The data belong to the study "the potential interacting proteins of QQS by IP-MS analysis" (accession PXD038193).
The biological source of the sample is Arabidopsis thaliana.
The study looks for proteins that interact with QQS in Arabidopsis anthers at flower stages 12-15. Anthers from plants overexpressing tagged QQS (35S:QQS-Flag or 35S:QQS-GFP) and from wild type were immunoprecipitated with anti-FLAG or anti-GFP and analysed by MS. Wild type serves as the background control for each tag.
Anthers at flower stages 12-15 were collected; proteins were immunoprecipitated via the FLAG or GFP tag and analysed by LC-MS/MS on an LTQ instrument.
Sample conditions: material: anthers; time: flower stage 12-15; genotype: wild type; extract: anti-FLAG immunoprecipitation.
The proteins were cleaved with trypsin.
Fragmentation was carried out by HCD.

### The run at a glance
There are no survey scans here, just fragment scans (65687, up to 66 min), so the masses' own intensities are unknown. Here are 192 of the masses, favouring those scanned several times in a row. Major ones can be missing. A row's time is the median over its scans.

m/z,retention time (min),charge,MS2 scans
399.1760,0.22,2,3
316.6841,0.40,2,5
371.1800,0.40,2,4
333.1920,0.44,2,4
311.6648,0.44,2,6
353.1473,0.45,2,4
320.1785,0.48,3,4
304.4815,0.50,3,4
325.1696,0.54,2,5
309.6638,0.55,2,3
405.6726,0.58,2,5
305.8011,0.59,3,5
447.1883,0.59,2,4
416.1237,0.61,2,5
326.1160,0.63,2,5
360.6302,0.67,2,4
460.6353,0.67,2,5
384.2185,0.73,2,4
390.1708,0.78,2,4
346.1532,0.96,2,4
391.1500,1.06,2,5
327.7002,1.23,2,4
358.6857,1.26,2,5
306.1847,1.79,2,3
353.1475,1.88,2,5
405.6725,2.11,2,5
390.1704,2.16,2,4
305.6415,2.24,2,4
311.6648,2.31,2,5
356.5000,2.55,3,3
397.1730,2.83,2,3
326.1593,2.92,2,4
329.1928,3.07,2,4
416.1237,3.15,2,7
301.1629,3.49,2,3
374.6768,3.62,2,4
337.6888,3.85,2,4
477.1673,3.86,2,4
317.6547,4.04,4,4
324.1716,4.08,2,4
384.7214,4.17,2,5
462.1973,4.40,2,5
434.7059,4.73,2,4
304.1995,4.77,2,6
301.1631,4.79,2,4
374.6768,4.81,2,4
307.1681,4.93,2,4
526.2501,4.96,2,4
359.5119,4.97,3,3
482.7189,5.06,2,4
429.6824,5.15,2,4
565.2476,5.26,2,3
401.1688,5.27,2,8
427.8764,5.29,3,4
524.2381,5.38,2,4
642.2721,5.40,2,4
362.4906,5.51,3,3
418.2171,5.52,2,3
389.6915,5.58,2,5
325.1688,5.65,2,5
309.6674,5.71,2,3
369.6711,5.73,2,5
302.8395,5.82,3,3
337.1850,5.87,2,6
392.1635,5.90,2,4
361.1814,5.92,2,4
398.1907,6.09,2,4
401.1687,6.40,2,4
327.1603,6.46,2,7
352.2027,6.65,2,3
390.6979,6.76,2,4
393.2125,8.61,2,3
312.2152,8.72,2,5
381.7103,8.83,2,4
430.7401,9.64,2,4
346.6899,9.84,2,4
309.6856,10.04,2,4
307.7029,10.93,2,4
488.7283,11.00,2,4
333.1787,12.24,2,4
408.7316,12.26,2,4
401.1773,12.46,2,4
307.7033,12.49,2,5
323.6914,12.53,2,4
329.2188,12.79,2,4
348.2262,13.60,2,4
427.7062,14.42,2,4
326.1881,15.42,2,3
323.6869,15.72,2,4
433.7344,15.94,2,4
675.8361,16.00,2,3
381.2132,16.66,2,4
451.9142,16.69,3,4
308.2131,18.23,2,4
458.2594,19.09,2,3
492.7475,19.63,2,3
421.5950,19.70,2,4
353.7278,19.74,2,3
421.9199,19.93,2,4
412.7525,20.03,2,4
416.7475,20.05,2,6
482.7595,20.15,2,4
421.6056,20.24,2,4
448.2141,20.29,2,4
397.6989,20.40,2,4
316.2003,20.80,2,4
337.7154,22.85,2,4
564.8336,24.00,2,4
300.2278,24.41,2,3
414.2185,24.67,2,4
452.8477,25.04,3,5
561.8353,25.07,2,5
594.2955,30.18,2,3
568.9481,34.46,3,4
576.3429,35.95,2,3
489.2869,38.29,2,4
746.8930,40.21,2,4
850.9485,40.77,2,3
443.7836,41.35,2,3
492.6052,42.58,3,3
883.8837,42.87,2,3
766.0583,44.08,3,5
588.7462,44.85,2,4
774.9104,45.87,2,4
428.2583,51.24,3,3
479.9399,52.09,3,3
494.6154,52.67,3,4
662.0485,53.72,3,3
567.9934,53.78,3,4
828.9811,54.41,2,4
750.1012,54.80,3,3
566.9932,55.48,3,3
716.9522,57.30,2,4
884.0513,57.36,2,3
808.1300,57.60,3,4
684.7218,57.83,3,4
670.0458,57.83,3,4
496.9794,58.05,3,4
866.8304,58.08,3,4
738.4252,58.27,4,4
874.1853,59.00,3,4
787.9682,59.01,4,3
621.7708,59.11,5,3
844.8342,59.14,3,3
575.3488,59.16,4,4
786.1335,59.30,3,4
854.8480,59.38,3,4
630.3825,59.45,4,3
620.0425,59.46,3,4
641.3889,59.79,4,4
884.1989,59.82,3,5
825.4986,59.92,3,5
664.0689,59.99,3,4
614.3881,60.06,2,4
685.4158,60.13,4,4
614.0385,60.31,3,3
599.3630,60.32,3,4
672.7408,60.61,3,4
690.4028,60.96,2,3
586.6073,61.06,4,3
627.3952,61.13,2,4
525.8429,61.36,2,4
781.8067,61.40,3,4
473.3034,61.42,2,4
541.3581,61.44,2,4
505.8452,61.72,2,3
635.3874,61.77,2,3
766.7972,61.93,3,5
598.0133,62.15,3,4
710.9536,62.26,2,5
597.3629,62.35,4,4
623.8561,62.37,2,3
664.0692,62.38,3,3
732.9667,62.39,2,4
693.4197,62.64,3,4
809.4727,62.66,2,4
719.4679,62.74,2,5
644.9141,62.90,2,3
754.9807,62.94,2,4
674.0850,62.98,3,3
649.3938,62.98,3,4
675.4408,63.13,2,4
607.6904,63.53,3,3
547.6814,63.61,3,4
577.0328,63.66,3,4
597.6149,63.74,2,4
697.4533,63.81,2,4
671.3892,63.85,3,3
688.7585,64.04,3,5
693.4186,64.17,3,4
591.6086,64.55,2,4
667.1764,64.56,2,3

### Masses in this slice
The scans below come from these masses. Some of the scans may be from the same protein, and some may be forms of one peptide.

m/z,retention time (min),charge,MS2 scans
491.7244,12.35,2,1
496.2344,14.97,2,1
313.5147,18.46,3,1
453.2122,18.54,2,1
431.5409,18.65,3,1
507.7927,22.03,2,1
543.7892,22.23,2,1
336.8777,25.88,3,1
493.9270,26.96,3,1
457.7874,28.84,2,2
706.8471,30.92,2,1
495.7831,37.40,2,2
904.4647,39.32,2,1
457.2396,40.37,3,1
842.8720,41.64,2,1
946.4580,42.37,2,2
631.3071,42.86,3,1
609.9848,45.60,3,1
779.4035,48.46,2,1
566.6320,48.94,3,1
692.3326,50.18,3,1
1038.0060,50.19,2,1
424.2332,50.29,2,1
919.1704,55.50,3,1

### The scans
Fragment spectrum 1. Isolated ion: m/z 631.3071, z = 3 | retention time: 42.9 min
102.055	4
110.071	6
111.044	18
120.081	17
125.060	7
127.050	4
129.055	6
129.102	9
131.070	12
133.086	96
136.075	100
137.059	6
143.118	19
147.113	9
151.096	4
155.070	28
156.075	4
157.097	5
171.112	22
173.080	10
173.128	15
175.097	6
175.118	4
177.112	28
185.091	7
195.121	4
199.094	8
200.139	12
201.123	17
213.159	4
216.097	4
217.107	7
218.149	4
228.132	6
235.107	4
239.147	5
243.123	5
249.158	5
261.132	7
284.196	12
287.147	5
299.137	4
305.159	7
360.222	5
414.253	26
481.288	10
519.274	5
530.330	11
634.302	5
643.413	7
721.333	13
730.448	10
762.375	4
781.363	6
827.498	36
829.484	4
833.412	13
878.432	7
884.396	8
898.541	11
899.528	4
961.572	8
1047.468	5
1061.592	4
Explained peaks:
  147.113 y1
  519.274 y5
  634.302 y6
  721.333 y7
  884.396 y8
  1047.468 y9
  129.102 y1-18
  120.081 Imm-F
  136.075 Imm-Y
Candidates:
1. FNNLIGSVYYSDGDTVK: 90%
Protein: Ribonuclease TUDOR 2 (TSN2, Q9FLT0)
Probably co-isolated: AVLYGSGNAYAPSLGLAAAK, charge 3, m/z 632.01; its peaks: b2 171.112, y2 218.149, b3 284.196, y4 360.222, y6 530.330, y7 643.413, b8 762.375, y9 827.498, b9 833.412, y11 1061.592

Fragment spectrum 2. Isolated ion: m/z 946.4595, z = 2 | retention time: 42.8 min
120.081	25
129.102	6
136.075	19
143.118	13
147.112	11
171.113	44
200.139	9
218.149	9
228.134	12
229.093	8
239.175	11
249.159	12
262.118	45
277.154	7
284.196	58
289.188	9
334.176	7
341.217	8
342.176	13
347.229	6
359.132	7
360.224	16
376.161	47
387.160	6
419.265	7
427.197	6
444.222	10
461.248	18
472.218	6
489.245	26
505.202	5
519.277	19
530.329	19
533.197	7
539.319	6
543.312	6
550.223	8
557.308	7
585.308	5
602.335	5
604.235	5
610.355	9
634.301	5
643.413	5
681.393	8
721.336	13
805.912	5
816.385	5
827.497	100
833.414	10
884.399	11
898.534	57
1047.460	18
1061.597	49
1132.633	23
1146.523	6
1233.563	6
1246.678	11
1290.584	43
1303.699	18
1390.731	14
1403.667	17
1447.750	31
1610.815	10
The same neutral mass as scan 1, in a different charge state and at about the same time. The peaks in common include that scan's y1, y5, y6, y7, y8 and y9.
Explained peaks:
  147.112 y1
  347.229 y3
  519.277 y5
  634.301 y6
  721.336 y7
  884.399 y8
  1047.460 y9
  1146.523 y10
  1233.563 y11
  1290.584 y12
  1403.667 y13
  262.118 b2
  376.161 b3
  489.245 b4
  602.335 b5
  129.102 y1-18
  359.132 b3-17
  472.218 b4-17
  585.308 b5-17
  461.248 a4
  284.196 internal LIG
  341.217 internal NLI
  342.176 internal NNL
  120.081 Imm-F
  136.075 Imm-Y
Candidates:
1. FNNLIGSVYYSDGDTVK: 99%
Protein: Ribonuclease TUDOR 2 (TSN2, Q9FLT0)

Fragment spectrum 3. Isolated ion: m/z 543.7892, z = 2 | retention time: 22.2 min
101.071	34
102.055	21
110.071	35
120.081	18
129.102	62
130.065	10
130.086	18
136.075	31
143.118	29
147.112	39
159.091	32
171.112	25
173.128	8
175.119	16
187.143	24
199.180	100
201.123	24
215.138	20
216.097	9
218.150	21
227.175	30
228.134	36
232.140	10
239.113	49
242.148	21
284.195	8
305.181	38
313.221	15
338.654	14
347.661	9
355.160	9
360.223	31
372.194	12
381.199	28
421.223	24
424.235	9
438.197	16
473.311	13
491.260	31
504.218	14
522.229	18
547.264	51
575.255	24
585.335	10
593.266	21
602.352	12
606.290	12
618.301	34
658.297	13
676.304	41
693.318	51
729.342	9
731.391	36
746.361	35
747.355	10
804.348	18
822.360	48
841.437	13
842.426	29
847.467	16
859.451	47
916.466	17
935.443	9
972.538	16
Explained peaks:
  175.119 y1
  232.140 y2
  547.264 y5
  618.301 y6
  746.361 y7
  859.451 y8
  916.466 y9
  171.112 b2
  228.134 b3
  841.437 y8-18
  842.426 y8-17
  421.223 y8-18^2+
  143.118 a2
  242.148 internal AGL
  101.071 Imm-Q
Candidates:
1. VAGLQAPSMGR: 99%
Protein: Ribonuclease TUDOR 2 (TSN2, Q9FLT0)

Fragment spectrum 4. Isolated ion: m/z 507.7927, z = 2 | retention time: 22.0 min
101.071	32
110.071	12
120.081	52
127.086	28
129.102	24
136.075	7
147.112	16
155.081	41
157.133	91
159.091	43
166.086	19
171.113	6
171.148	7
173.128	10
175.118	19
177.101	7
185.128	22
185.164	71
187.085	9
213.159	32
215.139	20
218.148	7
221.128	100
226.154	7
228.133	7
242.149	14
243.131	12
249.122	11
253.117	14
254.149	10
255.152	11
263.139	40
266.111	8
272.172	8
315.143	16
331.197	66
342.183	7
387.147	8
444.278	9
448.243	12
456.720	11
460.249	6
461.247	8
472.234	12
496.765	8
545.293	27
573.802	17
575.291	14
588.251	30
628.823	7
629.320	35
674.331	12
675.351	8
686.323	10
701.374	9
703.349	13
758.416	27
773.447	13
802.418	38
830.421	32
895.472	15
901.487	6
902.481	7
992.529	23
Explained peaks:
  147.112 y1
  218.148 y2
  461.247 y4
  575.291 y5
  703.349 y6
  802.418 y7
  901.487 y8
  213.159 b2
  129.102 y1-18
  686.323 y6-17
  185.164 a2
  101.071 Imm-Q
  159.091 Imm-W
Candidates:
1. LVVQNGWAK: 99%
Protein: Ribonuclease TUDOR 2 (TSN2, Q9FLT0)

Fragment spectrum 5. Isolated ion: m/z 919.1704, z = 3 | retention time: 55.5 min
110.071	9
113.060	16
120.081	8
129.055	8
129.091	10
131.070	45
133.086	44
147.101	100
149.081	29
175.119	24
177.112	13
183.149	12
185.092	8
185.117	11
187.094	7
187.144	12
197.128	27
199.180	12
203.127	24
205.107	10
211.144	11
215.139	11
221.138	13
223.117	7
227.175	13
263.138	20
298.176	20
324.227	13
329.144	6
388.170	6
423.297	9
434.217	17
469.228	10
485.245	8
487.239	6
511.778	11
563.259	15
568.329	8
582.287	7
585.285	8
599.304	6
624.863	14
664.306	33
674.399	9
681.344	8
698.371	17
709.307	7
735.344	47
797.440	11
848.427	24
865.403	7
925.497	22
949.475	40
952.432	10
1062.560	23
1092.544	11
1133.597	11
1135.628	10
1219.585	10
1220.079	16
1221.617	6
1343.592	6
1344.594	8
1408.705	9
Explained peaks:
  175.119 y1
  434.217 y3
  563.259 y4
  664.306 y5
  735.344 y6
  848.427 y7
  949.475 y8
  1062.560 y9
  1133.597 y10
  1408.705 y13
  227.175 b2
  599.304 b5
  698.371 b6
  797.440 b7
  925.497 b8
  1135.628 b10
  681.344 b6-17
  199.180 a2
  324.227 internal PLL
  423.297 internal PLLV
Candidates:
1. ILEENVVQPLLVSTSAITLATEC[+57.0215]VR: 99%
Protein: T-complex protein 1 subunit delta (CCT4, Q9LV21)

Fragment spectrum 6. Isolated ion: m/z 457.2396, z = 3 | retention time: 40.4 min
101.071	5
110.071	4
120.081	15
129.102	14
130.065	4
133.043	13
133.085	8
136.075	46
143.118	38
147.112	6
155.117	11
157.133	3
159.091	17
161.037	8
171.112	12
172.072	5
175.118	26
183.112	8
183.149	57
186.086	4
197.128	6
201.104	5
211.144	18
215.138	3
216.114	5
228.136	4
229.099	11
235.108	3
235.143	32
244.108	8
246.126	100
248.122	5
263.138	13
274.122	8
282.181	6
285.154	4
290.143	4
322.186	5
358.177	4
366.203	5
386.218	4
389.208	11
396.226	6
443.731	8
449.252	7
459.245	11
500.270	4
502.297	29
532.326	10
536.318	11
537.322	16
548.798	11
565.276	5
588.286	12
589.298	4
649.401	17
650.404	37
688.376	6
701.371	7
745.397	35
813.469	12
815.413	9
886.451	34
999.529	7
Explained peaks:
  175.118 y1
  322.186 y2
  459.245 y3
  588.286 y4
  701.371 y5
  815.413 y6
  886.451 y7
  443.731 y7^2+
  999.529 y8
  500.270 y8^2+
  548.798 y9^2+
  366.203 y9^3+
  274.122 b2
  589.298 b10-18^2+
  133.043 a1
  246.126 a2
  282.181 internal PIA
  396.226 internal PIAN
  110.071 Imm-H
  120.081 Imm-F
Candidates:
1. C[+57.0215]LPIANIEHFR: 99%
Protein: T-complex protein 1 subunit delta (CCT4, Q9LV21)

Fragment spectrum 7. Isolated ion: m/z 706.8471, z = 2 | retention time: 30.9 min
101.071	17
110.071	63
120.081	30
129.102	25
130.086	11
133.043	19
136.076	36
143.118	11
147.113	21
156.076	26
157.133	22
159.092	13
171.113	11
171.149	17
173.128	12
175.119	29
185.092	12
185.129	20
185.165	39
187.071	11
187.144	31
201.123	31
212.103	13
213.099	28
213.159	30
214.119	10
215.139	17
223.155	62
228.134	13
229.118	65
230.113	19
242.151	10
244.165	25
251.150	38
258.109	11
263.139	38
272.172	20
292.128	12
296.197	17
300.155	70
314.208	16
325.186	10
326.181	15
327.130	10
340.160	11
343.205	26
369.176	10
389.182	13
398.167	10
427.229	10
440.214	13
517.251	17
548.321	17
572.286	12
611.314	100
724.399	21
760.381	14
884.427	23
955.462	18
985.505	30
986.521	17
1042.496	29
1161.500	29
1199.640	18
Explained peaks:
  156.076 y1
  213.099 y2
  326.181 y3
  427.229 y4
  611.314 y6
  724.399 y7
  884.427 y8
  955.462 y9
  1042.496 y10
  229.118 b2
  300.155 b3
  440.214 b5-18
  201.123 a2
  212.103 internal AAS-18
  230.113 internal AAS
  258.109 internal DAA
  110.071 Imm-H
  133.043 Imm-C(cam)
Candidates:
1. LDAASAC[+57.0215]LPSTLGH: 99%
Protein: Exocyst complex component SEC8 (SEC8, Q93YU5)

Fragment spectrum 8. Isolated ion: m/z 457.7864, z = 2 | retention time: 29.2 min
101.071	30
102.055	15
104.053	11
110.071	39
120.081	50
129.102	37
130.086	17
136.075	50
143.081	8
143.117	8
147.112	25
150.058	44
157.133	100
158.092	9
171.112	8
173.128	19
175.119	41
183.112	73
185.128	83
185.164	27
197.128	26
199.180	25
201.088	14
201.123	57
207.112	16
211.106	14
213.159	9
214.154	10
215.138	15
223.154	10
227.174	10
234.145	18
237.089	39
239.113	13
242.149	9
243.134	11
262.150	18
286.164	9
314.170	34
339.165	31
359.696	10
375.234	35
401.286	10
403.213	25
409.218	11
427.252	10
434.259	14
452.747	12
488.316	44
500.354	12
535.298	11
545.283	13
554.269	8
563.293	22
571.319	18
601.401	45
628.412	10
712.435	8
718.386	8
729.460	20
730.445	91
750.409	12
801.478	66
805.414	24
Explained peaks:
  175.119 y1
  262.150 y2
  375.234 y3
  488.316 y4
  601.401 y5
  730.445 y6
  801.478 y7
  185.128 b2
  314.170 b3
  427.252 b4
  158.092 y1-17
  712.435 y6-18
  157.133 a2
  102.055 Imm-E
Candidates:
1. IAELIISR: 99%
Protein: Ribonuclease TUDOR 2 (TSN2, Q9FLT0)

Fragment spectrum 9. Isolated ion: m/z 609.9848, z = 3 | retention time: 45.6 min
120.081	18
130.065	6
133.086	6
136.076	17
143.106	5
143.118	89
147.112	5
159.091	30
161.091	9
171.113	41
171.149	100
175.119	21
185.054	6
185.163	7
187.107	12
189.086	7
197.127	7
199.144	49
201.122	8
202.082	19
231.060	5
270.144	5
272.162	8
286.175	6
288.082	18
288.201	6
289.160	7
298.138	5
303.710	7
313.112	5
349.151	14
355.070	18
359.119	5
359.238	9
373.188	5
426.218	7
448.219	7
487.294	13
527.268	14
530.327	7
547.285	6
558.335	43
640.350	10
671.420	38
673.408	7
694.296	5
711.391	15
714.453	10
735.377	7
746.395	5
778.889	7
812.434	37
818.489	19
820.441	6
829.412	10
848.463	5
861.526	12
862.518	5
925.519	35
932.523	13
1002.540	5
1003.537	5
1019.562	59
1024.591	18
Explained peaks:
  175.119 y1
  289.160 y2
  426.218 y3
  527.268 y4
  640.350 y5
  711.391 y6
  812.434 y7
  925.519 y8
  1024.591 y9
  735.377 y13^2+
  778.889 y14^2+
  829.412 y15^2+
  171.113 b2
  272.162 b3
  143.118 a2
  373.188 internal C[+57.0215]LV
Candidates:
1. AVTSGDC[+57.0215]LVITALTHNR: 99%
Protein: Ribonuclease TUDOR 2 (TSN2, Q9FLT0)
Probably co-isolated: VVSNFIAQALR, charge 2, m/z 609.35; its peaks: b2 199.144, b3 286.175, y2 288.201, y3 359.238, y4 487.294, b5 547.285, y5 558.335, y6 671.420, y7 818.489, y8 932.523, y9 1019.562

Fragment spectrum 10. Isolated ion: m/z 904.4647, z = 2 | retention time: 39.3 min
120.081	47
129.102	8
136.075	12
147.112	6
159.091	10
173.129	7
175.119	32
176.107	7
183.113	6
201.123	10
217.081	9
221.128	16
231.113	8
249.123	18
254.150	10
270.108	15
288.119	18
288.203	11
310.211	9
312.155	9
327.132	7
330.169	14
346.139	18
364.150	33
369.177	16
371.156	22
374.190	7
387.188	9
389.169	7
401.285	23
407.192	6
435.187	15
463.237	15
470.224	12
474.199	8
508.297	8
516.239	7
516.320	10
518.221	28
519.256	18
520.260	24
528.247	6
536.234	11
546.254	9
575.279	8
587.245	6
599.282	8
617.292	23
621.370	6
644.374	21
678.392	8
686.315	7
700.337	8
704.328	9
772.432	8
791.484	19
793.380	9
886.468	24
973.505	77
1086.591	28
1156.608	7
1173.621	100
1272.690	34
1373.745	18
Explained peaks:
  175.119 y1
  288.203 y2
  401.285 y3
  644.374 y6
  772.432 y7
  886.468 y8
  973.505 y9
  1086.591 y10
  1173.621 y11
  1272.690 y12
  1373.745 y13
  249.123 b2
  364.150 b3
  435.187 b4
  536.234 b5
  231.113 b2-18
  346.139 b3-18
  518.221 b5-18
  617.292 b6-18
  704.328 b7-18
  221.128 a2
  407.192 a4
  173.129 internal TV-28
  183.113 internal TV-18
  201.123 internal TV
  217.081 internal TD
  270.108 internal TDA-18
  288.119 internal TDA
  387.188 internal DATV
  389.169 internal TDAT
  120.081 Imm-F
Candidates:
1. FTDATVSISNQGADLIR: 99%
Protein: Exocyst complex component SEC8 (SEC8, Q93YU5)

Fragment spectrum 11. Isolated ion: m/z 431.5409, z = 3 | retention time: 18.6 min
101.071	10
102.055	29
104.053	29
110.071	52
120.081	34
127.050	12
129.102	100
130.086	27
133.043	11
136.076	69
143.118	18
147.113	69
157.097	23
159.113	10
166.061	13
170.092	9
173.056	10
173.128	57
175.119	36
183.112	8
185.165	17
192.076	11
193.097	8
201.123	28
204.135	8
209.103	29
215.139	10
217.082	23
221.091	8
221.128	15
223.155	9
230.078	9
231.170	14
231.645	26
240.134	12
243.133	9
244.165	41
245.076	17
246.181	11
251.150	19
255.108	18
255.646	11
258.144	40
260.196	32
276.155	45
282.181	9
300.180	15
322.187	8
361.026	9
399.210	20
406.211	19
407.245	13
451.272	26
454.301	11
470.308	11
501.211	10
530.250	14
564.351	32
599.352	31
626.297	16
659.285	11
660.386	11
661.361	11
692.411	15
Explained peaks:
  147.113 y1
  246.181 y2
  406.211 y3
  626.297 y5
  129.102 y1-18
  130.086 y1-17
  185.165 a2
  102.055 Imm-E
  104.053 Imm-M
  110.071 Imm-H
  133.043 Imm-C(cam)
  136.076 Imm-Y
Candidates:
1. VLHGMEGYC[+57.0215]VK: 99%
Protein: T-complex protein 1 subunit delta (CCT4, Q9LV21)

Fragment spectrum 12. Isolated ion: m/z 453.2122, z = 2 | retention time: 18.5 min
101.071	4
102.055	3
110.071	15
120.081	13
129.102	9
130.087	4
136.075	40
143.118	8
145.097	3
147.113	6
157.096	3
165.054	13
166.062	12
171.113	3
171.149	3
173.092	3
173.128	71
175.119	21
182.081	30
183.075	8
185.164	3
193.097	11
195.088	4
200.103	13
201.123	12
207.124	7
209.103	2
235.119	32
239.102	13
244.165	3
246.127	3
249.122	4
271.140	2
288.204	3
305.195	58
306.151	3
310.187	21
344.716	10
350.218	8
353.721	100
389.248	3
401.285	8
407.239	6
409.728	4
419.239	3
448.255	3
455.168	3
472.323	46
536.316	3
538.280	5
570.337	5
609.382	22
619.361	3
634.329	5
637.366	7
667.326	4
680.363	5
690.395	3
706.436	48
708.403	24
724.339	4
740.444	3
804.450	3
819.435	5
Explained peaks:
  182.081 y1
  239.102 y2
  350.218 b3
  407.239 b4
  538.280 b5
  667.326 b6
  724.339 b7
  185.164 a2
  102.055 Imm-E
  110.071 Imm-H
  136.075 Imm-Y
Candidates:
1. VLHGMEGY: 75%
2. none of these: 25%
Protein: T-complex protein 1 subunit delta (CCT4, Q9LV21), if the peptide is right

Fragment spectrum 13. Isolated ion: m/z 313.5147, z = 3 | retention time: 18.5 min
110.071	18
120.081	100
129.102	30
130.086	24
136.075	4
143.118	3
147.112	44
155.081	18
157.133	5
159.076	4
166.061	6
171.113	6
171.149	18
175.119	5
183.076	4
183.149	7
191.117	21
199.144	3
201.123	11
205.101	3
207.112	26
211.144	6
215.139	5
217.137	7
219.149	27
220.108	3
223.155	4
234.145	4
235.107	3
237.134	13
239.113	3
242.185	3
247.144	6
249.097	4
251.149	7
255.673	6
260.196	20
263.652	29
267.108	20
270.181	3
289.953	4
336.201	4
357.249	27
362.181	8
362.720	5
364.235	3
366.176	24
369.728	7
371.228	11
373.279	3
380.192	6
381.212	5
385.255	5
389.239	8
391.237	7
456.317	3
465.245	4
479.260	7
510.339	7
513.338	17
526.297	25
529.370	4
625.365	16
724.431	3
Explained peaks:
  147.112 y1
  260.196 y2
  373.279 y3
  510.339 y4
  255.673 y4^2+
  369.728 y6^2+
  129.102 y1-18
  130.086 y1-17
  242.185 y2-18
  183.076 b2-18
  110.071 Imm-H
Candidates:
1. EADIHILK: 98%
Protein: Exocyst complex component SEC8 (SEC8, Q93YU5)

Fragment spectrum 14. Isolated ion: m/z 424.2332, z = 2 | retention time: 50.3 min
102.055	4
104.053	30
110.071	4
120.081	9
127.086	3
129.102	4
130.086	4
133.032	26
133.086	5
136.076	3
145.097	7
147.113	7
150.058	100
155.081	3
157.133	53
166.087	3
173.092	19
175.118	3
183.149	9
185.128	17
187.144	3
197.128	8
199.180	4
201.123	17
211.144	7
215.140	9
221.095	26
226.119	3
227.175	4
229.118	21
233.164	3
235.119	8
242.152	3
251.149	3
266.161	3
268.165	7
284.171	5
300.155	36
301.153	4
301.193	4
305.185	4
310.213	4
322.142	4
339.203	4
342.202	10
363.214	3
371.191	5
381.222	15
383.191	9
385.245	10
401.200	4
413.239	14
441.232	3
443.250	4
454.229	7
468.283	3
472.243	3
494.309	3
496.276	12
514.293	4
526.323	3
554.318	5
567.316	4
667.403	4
Explained peaks:
  150.058 y1
  221.095 y2
  322.142 y3
  185.128 b2
  300.155 b3
  413.239 b4
  526.323 b5
  157.133 a2
  385.245 a4
  145.097 internal TA-28
  155.081 internal TA-18
  173.092 internal TA
  187.144 internal LT-28
  197.128 internal LT-18
  199.180 internal IL-28
  201.123 internal ID-28
  215.140 internal LT
  227.175 internal IL
  229.118 internal ID
  342.202 internal IDI
  443.250 internal DILT
  104.053 Imm-M
Candidates:
1. AIDILTAM: 98%
Protein: T-complex protein 1 subunit delta (CCT4, Q9LV21)

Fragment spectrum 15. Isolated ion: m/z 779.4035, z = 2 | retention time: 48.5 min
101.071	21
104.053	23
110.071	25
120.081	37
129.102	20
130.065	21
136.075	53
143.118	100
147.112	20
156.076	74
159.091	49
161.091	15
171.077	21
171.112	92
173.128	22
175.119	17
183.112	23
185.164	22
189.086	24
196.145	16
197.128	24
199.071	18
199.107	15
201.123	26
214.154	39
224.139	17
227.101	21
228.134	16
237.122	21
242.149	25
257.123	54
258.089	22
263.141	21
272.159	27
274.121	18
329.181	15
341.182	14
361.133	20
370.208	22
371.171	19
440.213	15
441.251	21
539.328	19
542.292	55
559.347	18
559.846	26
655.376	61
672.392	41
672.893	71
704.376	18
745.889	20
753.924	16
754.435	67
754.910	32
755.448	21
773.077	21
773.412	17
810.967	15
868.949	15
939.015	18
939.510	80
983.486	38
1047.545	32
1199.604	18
Compared with scan 9, this peptide measures about 270.14 Da lighter. Shared peaks include scan 9's b2 and b3. Moved by the same mass: scan 9's y3 to 156.076 (y1 here), y4 to 257.123 (y2 here), y5 to 370.208 (y3 here), y7 to 542.292 (y5 here), y8 to 655.376 (y6 here).
Explained peaks:
  156.076 y1
  257.123 y2
  370.208 y3
  542.292 y5
  655.376 y6
  754.435 y7
  1199.604 y11
  171.112 b2
  272.159 b3
  341.182 b4-18
  143.118 a2
  361.133 internal TSGD
  110.071 Imm-H
Candidates:
1. AVTSGDC[+57.0215]LVITALTH: 99%
Protein: Ribonuclease TUDOR 2 (TSN2, Q9FLT0)

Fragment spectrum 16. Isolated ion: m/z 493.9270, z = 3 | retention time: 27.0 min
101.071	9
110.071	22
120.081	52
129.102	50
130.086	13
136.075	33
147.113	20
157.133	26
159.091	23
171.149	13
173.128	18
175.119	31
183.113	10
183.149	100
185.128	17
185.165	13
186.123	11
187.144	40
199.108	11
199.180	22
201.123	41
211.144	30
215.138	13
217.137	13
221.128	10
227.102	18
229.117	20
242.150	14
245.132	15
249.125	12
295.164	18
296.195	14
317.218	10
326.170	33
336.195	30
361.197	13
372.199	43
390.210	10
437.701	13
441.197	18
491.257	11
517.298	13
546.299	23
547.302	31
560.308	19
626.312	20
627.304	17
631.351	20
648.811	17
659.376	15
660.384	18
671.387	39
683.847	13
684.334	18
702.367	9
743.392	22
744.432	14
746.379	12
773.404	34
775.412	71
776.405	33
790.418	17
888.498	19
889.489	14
Explained peaks:
  175.119 y1
  702.367 y5
  773.404 y6
  627.304 y10^2+
  683.847 y11^2+
  547.302 y4-18
  199.180 a2
  110.071 Imm-H
  136.075 Imm-Y
Candidates:
1. ILDDLHAHLYNR: 90%
Protein: Exocyst complex component SEC8 (SEC8, Q93YU5)
Probably co-isolated: GKPEVDLPEAEIGK, charge 3, m/z 494.60; its peaks: y1 147.113, b2 186.123, y3 317.218, y5 517.298, b6 626.312, y7 743.392

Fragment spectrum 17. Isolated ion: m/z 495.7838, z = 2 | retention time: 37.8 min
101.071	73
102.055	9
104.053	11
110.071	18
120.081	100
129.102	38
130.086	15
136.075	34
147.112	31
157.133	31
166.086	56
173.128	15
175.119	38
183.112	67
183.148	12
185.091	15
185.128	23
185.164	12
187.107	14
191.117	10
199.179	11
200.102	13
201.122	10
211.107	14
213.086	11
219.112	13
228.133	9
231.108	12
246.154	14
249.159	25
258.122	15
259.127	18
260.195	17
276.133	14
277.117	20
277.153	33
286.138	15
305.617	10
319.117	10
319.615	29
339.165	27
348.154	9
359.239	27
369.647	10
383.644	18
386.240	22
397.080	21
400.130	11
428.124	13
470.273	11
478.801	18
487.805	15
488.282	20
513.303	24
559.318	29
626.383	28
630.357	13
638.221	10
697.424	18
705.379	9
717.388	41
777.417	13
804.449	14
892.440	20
Explained peaks:
  166.086 y1
  513.303 b5
  626.383 b6
  697.424 b7
  276.133 y2-18
  277.117 y2-17
  348.154 y3-17
  101.071 Imm-Q
  120.081 Imm-F
Candidates:
1. KGDIVLAQF: 80%
2. none of these: 20%
Protein: Ribonuclease TUDOR 2 (TSN2, Q9FLT0), if the peptide is right

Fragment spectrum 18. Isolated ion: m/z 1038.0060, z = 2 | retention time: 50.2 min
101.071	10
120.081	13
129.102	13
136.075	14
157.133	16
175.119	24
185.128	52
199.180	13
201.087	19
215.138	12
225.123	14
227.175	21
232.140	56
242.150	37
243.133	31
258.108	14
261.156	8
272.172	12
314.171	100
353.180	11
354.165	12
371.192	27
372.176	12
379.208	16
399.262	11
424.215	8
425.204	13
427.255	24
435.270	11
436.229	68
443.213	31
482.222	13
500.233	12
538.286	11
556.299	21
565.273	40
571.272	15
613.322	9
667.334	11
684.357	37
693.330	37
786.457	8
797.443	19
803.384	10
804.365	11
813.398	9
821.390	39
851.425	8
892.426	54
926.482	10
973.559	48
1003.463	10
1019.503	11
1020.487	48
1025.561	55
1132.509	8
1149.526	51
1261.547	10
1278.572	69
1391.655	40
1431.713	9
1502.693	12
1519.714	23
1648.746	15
Explained peaks:
  175.119 y1
  232.140 y2
  379.208 y3
  436.229 y4
  565.273 y5
  693.330 y6
  821.390 y7
  892.426 y8
  1020.487 y9
  1149.526 y10
  1278.572 y11
  1391.655 y12
  1519.714 y13
  1648.746 y14
  185.128 b2
  314.171 b3
  427.255 b4
  556.299 b5
  684.357 b6
  797.443 b7
  926.482 b8
  803.384 y7-18
  804.365 y7-17
  1003.463 y9-17
  1132.509 y10-17
  1261.547 y11-17
  1502.693 y13-17
  538.286 b5-18
  667.334 b6-17
  157.133 a2
  399.262 a4
  201.087 internal AE
  215.138 internal EL-28
  225.123 internal EL-18
  242.150 internal QL
  243.133 internal EL
  258.108 internal EQ
  353.180 internal LEQ-18
  354.165 internal ELE-18
  371.192 internal LEQ
  372.176 internal ELE
  443.213 internal AELE
  500.233 internal ELEQ
  101.071 Imm-Q
  120.081 Imm-F
Candidates:
1. IAELEQLEEQAQQEGFGR: 99%
Protein: Ribonuclease TUDOR 2 (TSN2, Q9FLT0)

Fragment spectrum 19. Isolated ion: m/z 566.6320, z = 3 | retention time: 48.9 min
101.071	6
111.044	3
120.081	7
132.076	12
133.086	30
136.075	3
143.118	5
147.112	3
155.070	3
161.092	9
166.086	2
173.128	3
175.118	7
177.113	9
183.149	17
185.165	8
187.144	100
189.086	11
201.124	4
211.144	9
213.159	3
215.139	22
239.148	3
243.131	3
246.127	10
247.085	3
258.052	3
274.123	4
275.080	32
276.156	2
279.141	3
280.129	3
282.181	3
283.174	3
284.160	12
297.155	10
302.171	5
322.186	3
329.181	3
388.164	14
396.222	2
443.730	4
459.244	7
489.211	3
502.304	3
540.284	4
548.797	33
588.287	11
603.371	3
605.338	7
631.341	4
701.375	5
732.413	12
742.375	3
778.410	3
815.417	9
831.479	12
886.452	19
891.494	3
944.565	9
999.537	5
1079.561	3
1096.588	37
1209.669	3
Relative to scan 6, the neutral mass is about 328.18 Da heavier. The peaks in common include that scan's y3, y4, y5, y6, y7, y7^2+, y8 and y9^2+.
Explained peaks:
  175.118 y1
  322.186 y2
  459.244 y3
  588.287 y4
  701.375 y5
  815.417 y6
  886.452 y7
  443.730 y7^2+
  999.537 y8
  1096.588 y9
  548.797 y9^2+
  1209.669 y10
  605.338 y10^2+
  742.375 y12^2+
  215.139 b2
  329.181 b3
  489.211 b4
  1079.561 y9-17
  540.284 y9-17^2+
  187.144 a2
  183.149 internal LP-28
  211.144 internal LP
  246.127 internal C[+57.0215]L-28
  247.085 internal NC[+57.0215]-28
  274.123 internal C[+57.0215]L
  275.080 internal NC[+57.0215]
  282.181 internal PIA
  388.164 internal LNC[+57.0215]
  396.222 internal PIAN
  120.081 Imm-F
Candidates:
1. TLNC[+57.0215]LPIANIEHFR: 99%
Protein: T-complex protein 1 subunit delta (CCT4, Q9LV21)

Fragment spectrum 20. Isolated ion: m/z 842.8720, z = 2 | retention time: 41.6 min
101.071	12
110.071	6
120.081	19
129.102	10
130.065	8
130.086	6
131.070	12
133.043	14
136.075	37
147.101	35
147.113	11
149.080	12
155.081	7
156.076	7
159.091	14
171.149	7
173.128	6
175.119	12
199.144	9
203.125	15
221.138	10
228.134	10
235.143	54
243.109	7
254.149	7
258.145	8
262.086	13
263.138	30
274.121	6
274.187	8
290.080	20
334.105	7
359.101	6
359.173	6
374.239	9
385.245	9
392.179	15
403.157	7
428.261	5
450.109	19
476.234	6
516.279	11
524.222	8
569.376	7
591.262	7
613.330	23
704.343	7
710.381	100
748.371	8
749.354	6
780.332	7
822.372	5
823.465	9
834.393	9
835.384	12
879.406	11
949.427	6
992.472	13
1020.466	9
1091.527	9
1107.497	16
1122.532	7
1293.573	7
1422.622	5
Explained peaks:
  147.113 y1
  476.234 y4
  591.262 y5
  704.343 y6
  835.384 y7
  949.427 y8
  1020.466 y9
  1107.497 y10
  1293.573 y11
  1422.622 y12
  263.138 b2
  392.179 b3
  129.102 y1-18
  130.086 y1-17
  235.143 a2
  359.173 internal NML
  403.157 internal EWS
  136.075 Imm-Y
  159.091 Imm-W
Candidates:
1. YVEWSANMLDEEAK: 90%
Protein: Ribonuclease TUDOR 2 (TSN2, Q9FLT0)

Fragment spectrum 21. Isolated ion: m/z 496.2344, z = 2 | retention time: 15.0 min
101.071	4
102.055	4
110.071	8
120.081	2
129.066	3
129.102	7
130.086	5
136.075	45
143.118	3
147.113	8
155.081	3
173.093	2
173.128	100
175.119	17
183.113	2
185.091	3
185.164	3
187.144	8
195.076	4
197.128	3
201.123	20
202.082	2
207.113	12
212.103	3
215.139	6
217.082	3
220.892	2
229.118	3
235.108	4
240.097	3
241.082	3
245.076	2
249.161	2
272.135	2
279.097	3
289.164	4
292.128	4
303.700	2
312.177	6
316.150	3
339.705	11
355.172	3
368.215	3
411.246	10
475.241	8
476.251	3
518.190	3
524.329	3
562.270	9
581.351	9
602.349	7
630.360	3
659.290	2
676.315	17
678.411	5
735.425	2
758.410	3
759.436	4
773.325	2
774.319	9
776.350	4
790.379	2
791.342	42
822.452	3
Explained peaks:
  175.119 y1
  289.164 y2
  475.241 y3
  562.270 y4
  676.315 y5
  791.342 y6
  201.123 b2
  316.150 b3
  272.135 y2-17
  659.290 y5-17
  773.325 y6-18
  774.319 y6-17
  183.113 b2-18
  173.128 a2
  202.082 internal NS
  229.118 internal LD
Candidates:
1. SLDNSWNR: 99%
Protein: Ribonuclease TUDOR 2 (TSN2, Q9FLT0) (or a close relative)

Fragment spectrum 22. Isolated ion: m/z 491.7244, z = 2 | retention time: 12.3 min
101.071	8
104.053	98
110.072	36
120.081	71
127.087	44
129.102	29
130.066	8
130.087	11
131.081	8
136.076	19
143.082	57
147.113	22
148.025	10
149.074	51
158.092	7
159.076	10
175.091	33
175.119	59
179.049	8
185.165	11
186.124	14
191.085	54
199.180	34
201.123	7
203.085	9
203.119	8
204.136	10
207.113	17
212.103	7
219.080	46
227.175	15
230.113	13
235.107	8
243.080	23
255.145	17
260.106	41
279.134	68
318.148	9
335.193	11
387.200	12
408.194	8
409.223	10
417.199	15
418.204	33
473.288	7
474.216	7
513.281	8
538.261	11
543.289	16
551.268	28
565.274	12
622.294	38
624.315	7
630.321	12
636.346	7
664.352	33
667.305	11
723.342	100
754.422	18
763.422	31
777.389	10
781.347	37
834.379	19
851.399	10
Explained peaks:
  175.119 y1
  418.204 y4
  565.274 y5
  622.294 y6
  723.342 y7
  851.399 y8
  260.106 b2
  158.092 y1-17
  834.379 y8-17
  417.199 y8-18^2+
  243.080 b2-17
  101.071 Imm-Q
  104.053 Imm-M
  120.081 Imm-F
Candidates:
1. MQTGFGADR: 99%
Protein: Ribonuclease TUDOR 2 (TSN2, Q9FLT0)

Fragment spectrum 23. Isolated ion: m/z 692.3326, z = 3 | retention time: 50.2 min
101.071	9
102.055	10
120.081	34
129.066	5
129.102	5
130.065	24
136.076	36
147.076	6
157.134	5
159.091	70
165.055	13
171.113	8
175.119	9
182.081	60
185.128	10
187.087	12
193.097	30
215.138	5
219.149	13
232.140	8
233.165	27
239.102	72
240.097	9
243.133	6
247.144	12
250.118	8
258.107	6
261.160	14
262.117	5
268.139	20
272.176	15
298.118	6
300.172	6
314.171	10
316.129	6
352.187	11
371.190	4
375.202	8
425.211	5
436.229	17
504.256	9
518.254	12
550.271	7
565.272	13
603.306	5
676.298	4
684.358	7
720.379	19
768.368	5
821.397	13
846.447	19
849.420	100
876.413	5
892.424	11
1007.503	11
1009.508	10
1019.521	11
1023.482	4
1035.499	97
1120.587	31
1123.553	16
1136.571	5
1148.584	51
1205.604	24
Same neutral mass as scan 18, in a different charge state and at about the same time. The peaks in common include scan 18's b3, b6, y1, y2, y4, y5, y7 and y8.
Explained peaks:
  175.119 y1
  232.140 y2
  436.229 y4
  565.272 y5
  821.397 y7
  892.424 y8
  185.128 b2
  314.171 b3
  684.358 b6
  676.298 y6-17
  157.134 a2
  101.071 Imm-Q
  102.055 Imm-E
  120.081 Imm-F
Candidates:
1. IAELEQLEEQAQQEGFGR: 90%
Protein: Ribonuclease TUDOR 2 (TSN2, Q9FLT0)

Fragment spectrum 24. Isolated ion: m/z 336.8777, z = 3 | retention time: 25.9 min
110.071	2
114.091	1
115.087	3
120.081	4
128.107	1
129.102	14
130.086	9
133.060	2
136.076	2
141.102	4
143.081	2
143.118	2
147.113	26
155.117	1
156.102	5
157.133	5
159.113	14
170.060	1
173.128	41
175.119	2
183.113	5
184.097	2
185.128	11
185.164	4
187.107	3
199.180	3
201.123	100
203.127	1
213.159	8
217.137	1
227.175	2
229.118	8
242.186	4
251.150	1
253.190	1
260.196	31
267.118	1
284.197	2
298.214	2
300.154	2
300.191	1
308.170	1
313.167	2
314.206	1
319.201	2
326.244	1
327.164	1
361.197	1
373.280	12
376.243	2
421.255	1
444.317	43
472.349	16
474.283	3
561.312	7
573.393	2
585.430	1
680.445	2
Explained peaks:
  147.113 y1
  260.196 y2
  373.280 y3
  680.445 y6
  376.243 y7^2+
  187.107 b2
  129.102 y1-18
  130.086 y1-17
  242.186 y2-18
  159.113 a2
  308.170 internal GLH
  421.255 internal GLHL
  110.071 Imm-H
Candidates:
1. SVAAGLHLIK: 99%
Protein: Exocyst complex component SEC8 (SEC8, Q93YU5)

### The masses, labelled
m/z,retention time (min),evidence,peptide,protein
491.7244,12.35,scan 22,MQTGFGADR,TSN2
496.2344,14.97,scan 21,SLDNSWNR,TSN2 (or a close relative)
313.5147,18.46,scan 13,EADIHILK,SEC8
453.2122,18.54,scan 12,VLHGMEGY (uncertain),"CCT4, if the peptide is right"
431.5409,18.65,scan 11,VLHGMEGYC[+57.0215]VK,CCT4
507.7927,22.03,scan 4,LVVQNGWAK,TSN2
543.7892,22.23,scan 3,VAGLQAPSMGR,TSN2
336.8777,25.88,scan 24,SVAAGLHLIK,SEC8
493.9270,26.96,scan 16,ILDDLHAHLYNR,SEC8
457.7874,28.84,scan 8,IAELIISR,TSN2
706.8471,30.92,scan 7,LDAASAC[+57.0215]LPSTLGH,SEC8
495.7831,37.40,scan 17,KGDIVLAQF (uncertain),"TSN2, if the peptide is right"
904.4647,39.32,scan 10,FTDATVSISNQGADLIR,SEC8
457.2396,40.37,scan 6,C[+57.0215]LPIANIEHFR,CCT4
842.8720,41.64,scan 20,YVEWSANMLDEEAK,TSN2
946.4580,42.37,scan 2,FNNLIGSVYYSDGDTVK,TSN2
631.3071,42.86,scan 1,FNNLIGSVYYSDGDTVK,TSN2
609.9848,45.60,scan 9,AVTSGDC[+57.0215]LVITALTHNR,TSN2
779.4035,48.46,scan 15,AVTSGDC[+57.0215]LVITALTH,TSN2
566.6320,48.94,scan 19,TLNC[+57.0215]LPIANIEHFR,CCT4
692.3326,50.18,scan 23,IAELEQLEEQAQQEGFGR,TSN2
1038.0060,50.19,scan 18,IAELEQLEEQAQQEGFGR,TSN2
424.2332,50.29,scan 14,AIDILTAM,CCT4
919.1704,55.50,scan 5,ILEENVVQPLLVSTSAITLATEC[+57.0215]VR,CCT4

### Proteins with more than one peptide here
- Scans 1, 2, 3, 4, 8, 9, 15, 18, 20, 21, 22 and 23: 10 peptides of Ribonuclease TUDOR 2 (TSN2, Q9FLT0). These scans cover residues 18-34, 109-117, 133-150, 218-228, 305-321, 335-348, 507-514, 679-687 and 790-797 of its 985 residues. 1 of the peptides could also come from a close relative. Scan 17 may belong here too.
- Scans 5, 6, 11, 14 and 19: 5 peptides of T-complex protein 1 subunit delta (CCT4, Q9LV21). These scans cover residues 140-147, 337-350, 439-449 and 500-524 of its 536 residues. Scan 12 may belong here too.
- Scans 7, 10, 13, 16 and 24: 5 peptides of Exocyst complex component SEC8 (SEC8, Q93YU5). These scans cover residues 48-55, 200-211, 394-403, 567-583 and 766-779 of its 1053 residues.